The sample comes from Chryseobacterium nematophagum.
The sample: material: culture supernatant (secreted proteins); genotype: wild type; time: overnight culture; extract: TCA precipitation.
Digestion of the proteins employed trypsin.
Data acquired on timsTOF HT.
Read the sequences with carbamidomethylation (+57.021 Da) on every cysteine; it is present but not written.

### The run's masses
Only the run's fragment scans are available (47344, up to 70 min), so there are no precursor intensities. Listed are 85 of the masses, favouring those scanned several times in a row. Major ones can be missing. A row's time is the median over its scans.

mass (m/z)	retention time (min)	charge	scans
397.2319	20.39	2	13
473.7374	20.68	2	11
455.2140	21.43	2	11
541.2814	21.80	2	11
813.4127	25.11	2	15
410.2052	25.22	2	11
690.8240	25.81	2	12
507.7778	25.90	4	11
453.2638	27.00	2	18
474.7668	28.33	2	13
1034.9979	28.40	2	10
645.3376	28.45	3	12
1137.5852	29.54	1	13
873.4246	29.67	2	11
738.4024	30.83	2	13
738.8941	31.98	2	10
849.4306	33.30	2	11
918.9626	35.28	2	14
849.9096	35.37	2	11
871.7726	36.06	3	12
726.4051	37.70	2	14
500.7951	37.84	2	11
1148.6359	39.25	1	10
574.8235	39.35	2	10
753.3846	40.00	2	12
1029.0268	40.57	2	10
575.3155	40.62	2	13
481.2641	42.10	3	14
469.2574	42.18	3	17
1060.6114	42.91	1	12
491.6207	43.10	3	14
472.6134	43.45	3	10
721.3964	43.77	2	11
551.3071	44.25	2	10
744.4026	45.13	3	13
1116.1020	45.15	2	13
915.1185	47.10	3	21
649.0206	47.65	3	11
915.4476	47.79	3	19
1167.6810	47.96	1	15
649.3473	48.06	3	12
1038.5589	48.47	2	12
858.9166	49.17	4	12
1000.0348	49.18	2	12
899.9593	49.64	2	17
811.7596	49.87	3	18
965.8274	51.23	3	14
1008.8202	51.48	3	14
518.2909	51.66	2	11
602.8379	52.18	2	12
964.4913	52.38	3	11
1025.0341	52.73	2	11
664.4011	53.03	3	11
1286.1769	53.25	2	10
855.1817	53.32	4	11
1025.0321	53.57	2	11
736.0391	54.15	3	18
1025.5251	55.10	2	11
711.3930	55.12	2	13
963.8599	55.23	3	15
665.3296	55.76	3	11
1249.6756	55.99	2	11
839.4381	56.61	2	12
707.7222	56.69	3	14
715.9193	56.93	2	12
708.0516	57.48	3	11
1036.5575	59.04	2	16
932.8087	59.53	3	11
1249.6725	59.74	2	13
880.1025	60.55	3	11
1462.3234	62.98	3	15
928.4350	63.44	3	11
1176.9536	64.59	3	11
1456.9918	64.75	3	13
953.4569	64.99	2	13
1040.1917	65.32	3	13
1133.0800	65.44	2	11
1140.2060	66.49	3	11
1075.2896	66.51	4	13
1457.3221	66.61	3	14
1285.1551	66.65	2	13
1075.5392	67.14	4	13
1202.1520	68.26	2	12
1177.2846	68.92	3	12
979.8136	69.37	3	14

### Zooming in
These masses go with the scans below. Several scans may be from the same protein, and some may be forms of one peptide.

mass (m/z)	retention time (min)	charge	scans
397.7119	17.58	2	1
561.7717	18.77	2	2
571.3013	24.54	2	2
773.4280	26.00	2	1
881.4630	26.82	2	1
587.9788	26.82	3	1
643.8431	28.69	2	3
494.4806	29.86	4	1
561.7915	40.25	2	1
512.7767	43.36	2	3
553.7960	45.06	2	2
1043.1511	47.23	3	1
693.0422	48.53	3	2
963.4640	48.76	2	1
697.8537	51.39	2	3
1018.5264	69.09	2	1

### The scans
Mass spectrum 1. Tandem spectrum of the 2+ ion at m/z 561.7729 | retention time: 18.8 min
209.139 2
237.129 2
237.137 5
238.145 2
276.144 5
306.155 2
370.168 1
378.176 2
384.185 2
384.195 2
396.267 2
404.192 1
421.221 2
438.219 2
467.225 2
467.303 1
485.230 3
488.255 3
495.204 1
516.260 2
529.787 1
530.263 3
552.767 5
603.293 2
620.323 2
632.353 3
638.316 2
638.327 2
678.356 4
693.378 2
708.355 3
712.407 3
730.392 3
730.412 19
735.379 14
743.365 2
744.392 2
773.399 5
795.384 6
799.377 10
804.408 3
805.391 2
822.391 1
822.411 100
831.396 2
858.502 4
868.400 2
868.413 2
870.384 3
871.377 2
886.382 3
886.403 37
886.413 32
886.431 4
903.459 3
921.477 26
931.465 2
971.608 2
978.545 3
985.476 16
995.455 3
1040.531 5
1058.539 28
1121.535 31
Identified fragments: 799.377: y7; 886.413: y8; 985.476: y9; 237.137: b2; 638.327: b7; 421.221: y3-CH4SO; 678.356: y6-CH4SO; 735.379: y7-CH4SO; 822.411: y8-CH4SO; 868.400: y8-H2O; 921.477: y9-CH4SO; 306.155: b3-H2O; 620.323: b7-H2O; 209.139: a2; 552.767: precursor-H2O^2
Candidate peptides:
  HVSGGSLYM(+15.99)R [90%]

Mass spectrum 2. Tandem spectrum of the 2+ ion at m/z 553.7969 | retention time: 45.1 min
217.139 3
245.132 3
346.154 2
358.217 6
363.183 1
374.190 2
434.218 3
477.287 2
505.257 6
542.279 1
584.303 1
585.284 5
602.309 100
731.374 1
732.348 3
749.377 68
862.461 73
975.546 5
Identified fragments: 363.183: y3; 434.218: y4; 505.257: y5; 602.309: y6; 749.377: y7; 862.461: y8; 975.546: y9; 245.132: b2; 358.217: b3; 346.154: y3-NH3; 585.284: y6-NH3; 732.348: y7-NH3; 217.139: a2
Candidate peptides:
  MIIFPAAGMR [99%]

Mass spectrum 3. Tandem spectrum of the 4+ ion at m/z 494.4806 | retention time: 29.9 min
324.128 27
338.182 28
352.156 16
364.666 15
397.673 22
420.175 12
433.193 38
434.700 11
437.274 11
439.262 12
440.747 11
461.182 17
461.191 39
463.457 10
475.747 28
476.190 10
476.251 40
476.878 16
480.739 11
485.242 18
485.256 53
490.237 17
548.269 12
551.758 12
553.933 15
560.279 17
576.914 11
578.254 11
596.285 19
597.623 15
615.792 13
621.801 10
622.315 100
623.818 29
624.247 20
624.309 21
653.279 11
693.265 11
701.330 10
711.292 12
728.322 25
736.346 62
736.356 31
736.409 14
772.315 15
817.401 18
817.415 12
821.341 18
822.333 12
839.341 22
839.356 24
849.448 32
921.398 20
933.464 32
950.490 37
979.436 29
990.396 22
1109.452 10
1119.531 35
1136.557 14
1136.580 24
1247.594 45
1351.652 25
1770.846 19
Identified fragments: 338.182: y2; 485.256: y3; 622.315: y4; 736.356: y5; 849.448: y6; 950.490: y7; 475.747: y7^2; 1136.557: y8; 1351.652: y10; 324.128: b3; 461.191: b4; 624.247: b5; 711.292: b6; 839.341: b7; 420.175: b7^2; 933.464: y7-NH3; 1119.531: y8-NH3; 560.279: y8-NH3^2; 1247.594: y9-NH3; 623.818: y9-H2O^2; 624.309: y9-NH3^2; 817.401: y12-H2O^2; 1770.846: y13-H2O; 693.265: b6-H2O; 821.341: b7-H2O; 822.333: b7-NH3; 1109.452: b9-NH3; 433.193: a4
Candidate peptides:
  GEHHYSQWTINHFYR [99%]

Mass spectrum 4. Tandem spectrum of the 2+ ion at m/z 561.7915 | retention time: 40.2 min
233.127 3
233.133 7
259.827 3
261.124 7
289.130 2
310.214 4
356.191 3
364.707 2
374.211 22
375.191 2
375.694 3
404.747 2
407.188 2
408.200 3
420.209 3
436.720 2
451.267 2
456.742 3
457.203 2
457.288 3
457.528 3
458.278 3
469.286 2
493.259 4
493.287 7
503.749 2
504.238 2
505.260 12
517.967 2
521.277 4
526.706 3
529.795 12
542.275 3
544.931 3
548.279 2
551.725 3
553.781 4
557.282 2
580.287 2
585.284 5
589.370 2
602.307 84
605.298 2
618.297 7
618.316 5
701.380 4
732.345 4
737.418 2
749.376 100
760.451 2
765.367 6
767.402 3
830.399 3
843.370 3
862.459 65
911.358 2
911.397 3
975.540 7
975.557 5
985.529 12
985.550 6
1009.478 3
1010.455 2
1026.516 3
Relative to scan 2, this peptide measures about 15.99 Da heavier. Recurring here: scan 2's y5, y6, y7, y8 and y9. Shifted by that mass: that scan's b2 to 261.124, b3 to 374.211.
Identified fragments: 505.260: y5; 602.307: y6; 749.376: y7; 375.191: y7^2; 862.459: y8; 975.540: y9; 261.124: b2; 374.211: b3; 521.277: b4; 289.130: y2-NH3; 585.284: y6-NH3; 732.345: y7-NH3; 310.214: b3-CH4SO; 233.133: a2; 493.287: a4; 529.795: precursor-CH4SO^2
Candidate peptides:
  M(+15.99)IIFPAAGMR [99%]

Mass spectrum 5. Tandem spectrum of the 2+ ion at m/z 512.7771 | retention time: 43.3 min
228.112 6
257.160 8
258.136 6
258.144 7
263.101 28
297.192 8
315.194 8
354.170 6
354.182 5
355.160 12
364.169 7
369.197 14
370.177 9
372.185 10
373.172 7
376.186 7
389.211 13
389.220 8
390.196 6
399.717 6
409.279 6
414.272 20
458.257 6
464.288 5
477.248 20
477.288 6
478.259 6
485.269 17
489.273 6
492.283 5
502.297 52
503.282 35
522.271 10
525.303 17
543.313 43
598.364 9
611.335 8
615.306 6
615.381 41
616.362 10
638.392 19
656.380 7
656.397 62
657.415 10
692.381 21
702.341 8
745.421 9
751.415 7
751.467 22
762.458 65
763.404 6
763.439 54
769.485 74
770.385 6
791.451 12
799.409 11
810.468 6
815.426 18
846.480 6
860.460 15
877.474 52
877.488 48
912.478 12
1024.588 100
Identified fragments: none
Candidate peptides: none found

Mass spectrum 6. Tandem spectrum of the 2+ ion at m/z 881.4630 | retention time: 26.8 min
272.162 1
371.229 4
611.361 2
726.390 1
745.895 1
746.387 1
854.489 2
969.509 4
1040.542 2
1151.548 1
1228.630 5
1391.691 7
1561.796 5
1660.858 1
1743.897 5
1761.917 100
Identified fragments: 611.361: y5; 726.390: y6; 854.489: y7; 969.509: y8; 1040.542: y9; 1228.630: y11; 1391.691: y12; 1561.796: y14; 1660.858: y15; 272.162: b3; 371.229: b4; 1151.548: b11; 1761.917: precursor
Candidate peptides:
  TVAVYSTADKDSLHVR [99%]

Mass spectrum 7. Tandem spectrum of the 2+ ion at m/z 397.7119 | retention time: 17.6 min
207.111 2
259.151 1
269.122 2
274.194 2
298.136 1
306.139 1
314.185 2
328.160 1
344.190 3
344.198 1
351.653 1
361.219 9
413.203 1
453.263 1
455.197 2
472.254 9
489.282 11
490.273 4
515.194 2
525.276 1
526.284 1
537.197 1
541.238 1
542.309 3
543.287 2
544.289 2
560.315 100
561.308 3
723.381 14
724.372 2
Identified fragments: 361.219: y3; 489.282: y4; 560.315: y5; 723.381: y6; 306.139: b3; 344.190: y3-NH3; 472.254: y4-NH3; 542.309: y5-H2O; 543.287: y5-NH3; 207.111: a2
Candidate peptides:
  AYAQSVR [99%]

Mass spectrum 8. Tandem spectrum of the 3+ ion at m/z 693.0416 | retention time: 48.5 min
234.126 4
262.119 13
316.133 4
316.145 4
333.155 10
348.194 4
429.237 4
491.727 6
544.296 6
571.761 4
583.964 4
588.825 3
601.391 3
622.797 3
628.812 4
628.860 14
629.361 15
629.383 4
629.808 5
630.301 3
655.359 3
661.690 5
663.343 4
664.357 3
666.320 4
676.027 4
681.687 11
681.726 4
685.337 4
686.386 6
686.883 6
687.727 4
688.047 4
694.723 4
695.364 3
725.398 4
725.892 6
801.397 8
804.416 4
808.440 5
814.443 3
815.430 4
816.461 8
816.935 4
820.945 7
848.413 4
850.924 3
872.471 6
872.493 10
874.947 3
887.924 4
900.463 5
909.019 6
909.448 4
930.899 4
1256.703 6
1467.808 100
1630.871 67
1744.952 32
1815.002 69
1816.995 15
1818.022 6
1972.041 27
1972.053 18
Identified fragments: 695.364: y10^2; 816.935: y12^2; 1467.808: b12; 1630.871: b13; 725.398: b12-H2O^2; 725.892: b12-NH3^2
Candidate peptides:
  ISMLDKIYIHPRYNWK [80%]

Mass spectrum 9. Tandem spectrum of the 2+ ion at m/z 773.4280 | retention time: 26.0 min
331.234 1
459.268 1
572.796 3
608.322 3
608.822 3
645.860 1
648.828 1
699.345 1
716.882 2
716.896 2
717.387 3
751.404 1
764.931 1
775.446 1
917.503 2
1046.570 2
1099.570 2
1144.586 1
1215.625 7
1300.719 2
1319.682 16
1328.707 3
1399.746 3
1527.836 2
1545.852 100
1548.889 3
Identified fragments: 331.234: y3; 917.503: y8; 1319.682: y12; 716.882: y13^2; 1144.586: b10; 572.796: b10^2; 1215.625: b11; 1328.707: b12; 1399.746: b13; 1099.570: y10-H2O; 1300.719: a12; 1545.852: precursor; 717.387: y13^2 iso1
Candidate peptides:
  LITTAQ(+0.98)TREEAIAK [90%]

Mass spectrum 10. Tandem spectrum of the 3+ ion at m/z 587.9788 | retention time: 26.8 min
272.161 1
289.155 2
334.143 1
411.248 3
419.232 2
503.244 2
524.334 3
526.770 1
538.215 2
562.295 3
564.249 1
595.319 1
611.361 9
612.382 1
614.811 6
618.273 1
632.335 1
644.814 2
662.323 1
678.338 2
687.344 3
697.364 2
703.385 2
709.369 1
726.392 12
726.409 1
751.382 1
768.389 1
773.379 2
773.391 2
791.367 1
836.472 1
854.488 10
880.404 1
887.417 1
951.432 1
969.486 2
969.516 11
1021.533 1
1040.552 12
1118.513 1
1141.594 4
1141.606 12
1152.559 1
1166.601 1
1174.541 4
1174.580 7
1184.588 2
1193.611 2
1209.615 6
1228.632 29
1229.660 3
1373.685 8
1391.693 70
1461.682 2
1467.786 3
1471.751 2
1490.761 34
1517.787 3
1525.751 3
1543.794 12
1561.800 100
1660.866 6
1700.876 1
Same neutral mass as scan 6, at another charge and at about the same time. Shared peaks include that scan's y6, y7, y8, y9, y11, y12, y14 and y15.
Identified fragments: 411.248: y3; 524.334: y4; 611.361: y5; 726.392: y6; 854.488: y7; 969.516: y8; 1040.552: y9; 1141.594: y10; 1228.632: y11; 1391.693: y12; 1490.761: y13; 1561.800: y14; 1660.866: y15; 272.161: b3; 709.369: y6-NH3; 836.472: y7-H2O; 419.232: y7-NH3^2; 562.295: y10-H2O^2; 1373.685: y12-H2O; 687.344: y12-H2O^2; 1543.794: y14-H2O
Candidate peptides:
  TVAVYSTADKDSLHVR [99%]

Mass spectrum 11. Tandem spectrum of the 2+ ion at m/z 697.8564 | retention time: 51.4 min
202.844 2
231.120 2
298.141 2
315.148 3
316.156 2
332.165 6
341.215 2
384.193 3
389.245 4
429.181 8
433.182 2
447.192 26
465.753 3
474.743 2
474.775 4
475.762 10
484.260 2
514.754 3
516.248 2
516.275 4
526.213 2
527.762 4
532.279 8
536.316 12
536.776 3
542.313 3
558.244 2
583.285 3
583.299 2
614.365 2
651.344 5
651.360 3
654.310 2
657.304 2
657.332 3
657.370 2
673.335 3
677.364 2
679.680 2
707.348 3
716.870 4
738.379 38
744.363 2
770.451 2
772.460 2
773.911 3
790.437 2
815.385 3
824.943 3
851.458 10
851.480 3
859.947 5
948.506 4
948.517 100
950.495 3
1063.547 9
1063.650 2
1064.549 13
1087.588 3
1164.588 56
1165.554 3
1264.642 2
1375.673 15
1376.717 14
Identified fragments: 389.245: y3; 536.316: y4; 651.344: y5; 738.379: y6; 851.458: y7; 948.517: y8; 1063.547: y9; 532.279: y9^2; 1164.588: y10; 231.120: b2; 332.165: b3; 447.192: b4; 657.332: b6; 744.363: b7; 465.753: y8-H2O^2; 429.181: b4-H2O
Candidate peptides:
  MVTDPISDFLTR [99%]

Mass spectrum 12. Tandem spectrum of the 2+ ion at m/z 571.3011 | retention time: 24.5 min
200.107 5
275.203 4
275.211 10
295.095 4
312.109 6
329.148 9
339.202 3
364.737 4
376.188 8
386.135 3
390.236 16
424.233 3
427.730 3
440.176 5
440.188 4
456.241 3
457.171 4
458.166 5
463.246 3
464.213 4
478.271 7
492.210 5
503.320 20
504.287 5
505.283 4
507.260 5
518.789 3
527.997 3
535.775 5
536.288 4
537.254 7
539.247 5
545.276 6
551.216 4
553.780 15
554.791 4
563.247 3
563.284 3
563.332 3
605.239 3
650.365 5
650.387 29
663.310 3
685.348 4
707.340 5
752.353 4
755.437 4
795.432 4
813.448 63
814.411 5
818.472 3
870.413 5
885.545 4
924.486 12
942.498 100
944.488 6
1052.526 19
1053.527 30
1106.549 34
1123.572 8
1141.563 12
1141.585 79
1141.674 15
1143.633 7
Identified fragments: 275.211: y2; 390.236: y3; 503.320: y4; 650.387: y5; 813.448: y6; 942.498: y7; 535.775: y8^2; 200.107: b2; 329.148: b3; 492.210: b4; 752.353: b6; 795.432: y6-H2O; 924.486: y7-H2O; 463.246: y7-NH3^2; 1052.526: y8-H2O; 1053.527: y8-NH3; 464.213: a4; 1141.585: precursor; 376.188: internal FLD
Candidate peptides:
  AQEYFLDKK [99%]

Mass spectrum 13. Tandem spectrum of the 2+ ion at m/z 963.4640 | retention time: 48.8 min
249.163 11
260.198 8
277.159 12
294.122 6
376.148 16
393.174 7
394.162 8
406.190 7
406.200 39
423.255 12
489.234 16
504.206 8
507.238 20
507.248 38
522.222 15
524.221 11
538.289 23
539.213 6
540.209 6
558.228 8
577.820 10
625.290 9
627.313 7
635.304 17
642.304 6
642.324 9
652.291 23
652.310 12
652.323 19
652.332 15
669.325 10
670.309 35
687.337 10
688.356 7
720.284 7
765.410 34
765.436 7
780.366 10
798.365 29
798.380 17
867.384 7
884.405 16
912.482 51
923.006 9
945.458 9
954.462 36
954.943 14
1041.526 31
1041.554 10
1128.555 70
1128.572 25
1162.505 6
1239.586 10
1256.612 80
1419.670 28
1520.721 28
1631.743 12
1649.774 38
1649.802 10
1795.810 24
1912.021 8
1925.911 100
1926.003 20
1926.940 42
Identified fragments: 260.198: y2; 423.255: y3; 538.289: y4; 652.332: y5; 765.410: y6; 912.482: y7; 1041.526: y8; 1128.555: y9; 1256.612: y10; 1419.670: y11; 1520.721: y12; 1649.774: y13; 277.159: b2; 406.200: b3; 507.248: b4; 670.309: b5; 798.365: b6; 635.304: y5-NH3; 1239.586: y10-NH3; 1631.743: y13-H2O; 1795.810: y14-NH3; 489.234: b4-H2O; 652.291: b5-H2O; 780.366: b6-H2O; 867.384: b7-H2O; 249.163: a2; 954.462: precursor-H2O^2; 954.943: precursor-NH3^2; 1925.911: precursor; 376.148: internal YET-H2O; 393.174: internal TYQ; 394.162: internal YET; 522.222: internal ETYQ
Candidate peptides:
  LYETYQSEFLNDYLK [99%]

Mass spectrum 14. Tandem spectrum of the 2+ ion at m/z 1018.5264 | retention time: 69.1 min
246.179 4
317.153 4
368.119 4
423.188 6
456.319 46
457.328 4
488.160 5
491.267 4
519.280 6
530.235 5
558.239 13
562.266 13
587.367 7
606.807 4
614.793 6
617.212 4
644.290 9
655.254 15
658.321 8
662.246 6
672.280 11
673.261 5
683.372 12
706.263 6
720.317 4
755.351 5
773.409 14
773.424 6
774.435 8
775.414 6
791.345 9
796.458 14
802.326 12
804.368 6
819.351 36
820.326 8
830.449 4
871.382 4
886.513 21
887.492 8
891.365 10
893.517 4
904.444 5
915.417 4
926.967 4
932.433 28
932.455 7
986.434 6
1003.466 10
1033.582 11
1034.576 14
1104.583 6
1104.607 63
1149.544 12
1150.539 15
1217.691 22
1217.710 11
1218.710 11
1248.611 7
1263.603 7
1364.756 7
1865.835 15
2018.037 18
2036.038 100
Identified fragments: 246.179: y2; 456.319: y4; 587.367: y5; 773.424: y7; 886.513: y8; 1033.582: y9; 1104.607: y10; 1217.691: y11; 1364.756: y12; 558.239: b5; 672.280: b6; 819.351: b7; 932.433: b8; 1003.466: b9; 1150.539: b10; 1263.603: b11; 655.254: b6-NH3; 802.326: b7-NH3; 915.417: b8-NH3; 986.434: b9-NH3; 644.290: a6; 904.444: a8; 2036.038: precursor; 488.160: internal EDEN
Candidate peptides:
  IAEDENFIAFLDAMPLVK [99%]

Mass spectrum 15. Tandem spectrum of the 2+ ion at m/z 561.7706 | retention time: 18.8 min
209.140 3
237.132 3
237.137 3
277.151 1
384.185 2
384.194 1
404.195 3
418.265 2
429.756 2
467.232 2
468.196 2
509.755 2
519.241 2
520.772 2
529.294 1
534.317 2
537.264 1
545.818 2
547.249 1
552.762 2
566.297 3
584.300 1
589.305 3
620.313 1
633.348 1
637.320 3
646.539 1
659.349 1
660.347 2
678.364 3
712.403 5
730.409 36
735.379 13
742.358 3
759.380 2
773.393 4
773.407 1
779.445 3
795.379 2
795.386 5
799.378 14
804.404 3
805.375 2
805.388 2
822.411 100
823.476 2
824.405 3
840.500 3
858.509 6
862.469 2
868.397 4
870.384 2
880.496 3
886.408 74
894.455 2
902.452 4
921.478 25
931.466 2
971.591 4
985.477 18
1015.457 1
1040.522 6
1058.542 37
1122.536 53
The same precursor as scan 1 and at about the same time. The peaks in common include scan 1's b2, y7, y8 and y9.
Identified fragments: 742.358: y6; 799.378: y7; 886.408: y8; 985.477: y9; 237.132: b2; 468.196: y3-NH3; 735.379: y7-CH4SO; 822.411: y8-CH4SO; 868.397: y8-H2O; 921.478: y9-CH4SO; 620.313: b7-H2O; 209.140: a2; 552.762: precursor-H2O^2; 1122.536: precursor
Candidate peptides:
  HVSGGSLYM(+15.99)R [90%]

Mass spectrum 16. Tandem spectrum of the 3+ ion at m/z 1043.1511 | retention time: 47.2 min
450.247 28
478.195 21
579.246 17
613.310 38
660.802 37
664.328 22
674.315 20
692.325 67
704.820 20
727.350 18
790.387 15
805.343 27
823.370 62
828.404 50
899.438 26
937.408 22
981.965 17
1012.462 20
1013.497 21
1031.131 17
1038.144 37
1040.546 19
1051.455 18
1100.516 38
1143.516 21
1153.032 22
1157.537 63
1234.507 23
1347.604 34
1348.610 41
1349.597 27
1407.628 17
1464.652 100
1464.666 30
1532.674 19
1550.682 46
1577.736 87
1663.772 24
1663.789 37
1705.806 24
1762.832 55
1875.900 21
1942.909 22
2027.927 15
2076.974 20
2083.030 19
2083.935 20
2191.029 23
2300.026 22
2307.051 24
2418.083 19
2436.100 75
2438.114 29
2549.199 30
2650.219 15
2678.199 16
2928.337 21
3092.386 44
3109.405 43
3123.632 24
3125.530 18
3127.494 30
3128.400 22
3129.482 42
Identified fragments: 450.247: y4; 613.310: y5; 727.350: y6; 828.404: y7; 899.438: y8; 1013.497: y9; 1100.516: y10; 1157.537: y11; 660.802: y12^2; 1407.628: y13; 1464.652: y14; 1577.736: y15; 1705.806: y16; 1762.832: y17; 1875.900: y18; 981.965: y19^2; 2076.974: y20; 2191.029: y21; 1153.032: y22^2; 2436.100: y23; 2549.199: y24; 2650.219: y25; 478.195: b4; 579.246: b5; 692.325: b6; 823.370: b7; 937.408: b8; 1051.455: b9; 1550.682: b14; 1663.772: b15; 2027.927: b19; 2300.026: b22; 2678.199: b25; 2418.083: y23-H2O; 674.315: b6-H2O; 805.343: b7-H2O; 1234.507: b11-H2O; 1347.604: b12-H2O; 1532.674: b14-H2O; 664.328: a6; 1348.610: b12-H2O iso1
Candidate peptides:
  AEYNTLMNNNSLGQIGSYGSNATNYGFAR [99%]

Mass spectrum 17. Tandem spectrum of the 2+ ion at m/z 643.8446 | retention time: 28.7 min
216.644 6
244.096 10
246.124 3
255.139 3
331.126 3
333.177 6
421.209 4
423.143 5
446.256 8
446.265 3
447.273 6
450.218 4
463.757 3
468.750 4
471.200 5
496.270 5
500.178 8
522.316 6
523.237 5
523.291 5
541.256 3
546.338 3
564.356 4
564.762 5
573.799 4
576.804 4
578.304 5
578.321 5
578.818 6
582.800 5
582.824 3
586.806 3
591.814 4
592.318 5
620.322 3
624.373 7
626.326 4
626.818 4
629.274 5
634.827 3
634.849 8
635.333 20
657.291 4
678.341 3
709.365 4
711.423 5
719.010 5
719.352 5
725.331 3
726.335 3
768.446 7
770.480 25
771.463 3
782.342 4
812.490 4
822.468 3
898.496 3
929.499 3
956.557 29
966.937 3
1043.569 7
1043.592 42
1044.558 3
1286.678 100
Identified fragments: 333.177: y3; 446.265: y4; 770.480: y7; 956.557: y8; 1043.592: y9; 244.096: b2; 331.126: b3; 421.209: b7^2; 624.373: y6-H2O; 578.304: y10-NH3^2; 500.178: b4-NH3; 725.331: b6-NH3; 468.750: b8-H2O^2; 634.827: precursor-H2O^2; 635.333: precursor-NH3^2; 1286.678: precursor
Candidate peptides:
  NESWKPVLGEK [99%]

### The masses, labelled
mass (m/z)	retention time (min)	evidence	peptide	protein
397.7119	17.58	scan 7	AYAQSVR	Uncharacterized protein (A0A3M7LEC0)
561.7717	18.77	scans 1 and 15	HVSGGSLYM(+15.99)R	Uncharacterized protein (A0A3M7LEC0)
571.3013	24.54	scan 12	AQEYFLDKK	DUF4325 domain-containing protein (A0A3M7LGL7)
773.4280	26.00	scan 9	LITTAQ(+0.98)TREEAIAK	accC
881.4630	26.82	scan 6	TVAVYSTADKDSLHVR	accC
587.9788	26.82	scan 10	TVAVYSTADKDSLHVR	accC
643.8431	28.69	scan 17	NESWKPVLGEK	Glycoside hydrolase family 97 protein (A0A3M7LCK0)
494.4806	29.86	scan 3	GEHHYSQWTINHFYR	Glycoside hydrolase family 97 protein (A0A3M7LCK0)
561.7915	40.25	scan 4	M(+15.99)IIFPAAGMR	Uncharacterized protein (A0A3M7LEC0)
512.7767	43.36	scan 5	unassigned	-
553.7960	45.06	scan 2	MIIFPAAGMR	Uncharacterized protein (A0A3M7LEC0)
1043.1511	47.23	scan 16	AEYNTLMNNNSLGQIGSYGSNATNYGFAR	Uncharacterized protein (A0A3M7LEC0)
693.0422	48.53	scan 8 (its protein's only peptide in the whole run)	ISMLDKIYIHPRYNWK (uncertain)	F2 of Bos taurus, a contaminant, if the peptide is right (rests on one peptide)
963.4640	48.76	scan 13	LYETYQSEFLNDYLK	DUF4325 domain-containing protein (A0A3M7LGL7)
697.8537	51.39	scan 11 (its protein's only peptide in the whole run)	MVTDPISDFLTR	rpsH (rests on one peptide)
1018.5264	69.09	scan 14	IAEDENFIAFLDAMPLVK	HIT family protein (A0A3M7LCQ4)

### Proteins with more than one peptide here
- Scans 1, 2, 4, 7, 15 and 16: 4 peptides of Uncharacterized protein (D1632_03640, A0A3M7LEC0). These scans cover residues 524-552, 560-579 and 614-620 of its 624 residues.
- Scans 3 and 17: 2 peptides of Glycoside hydrolase family 97 protein (D1632_09160, A0A3M7LCK0). These scans cover residues 99-109 and 469-483 of its 718 residues.
- Scans 6, 9 and 10: 2 peptides of Biotin carboxylase (accC, A0A3M7L812). These scans cover residues 28-43 and 387-400 of its 451 residues.
- Scans 12 and 13: 2 peptides of DUF4325 domain-containing protein (D1632_00180, A0A3M7LGL7). These scans cover residues 66-80 and 99-107 of its 117 residues.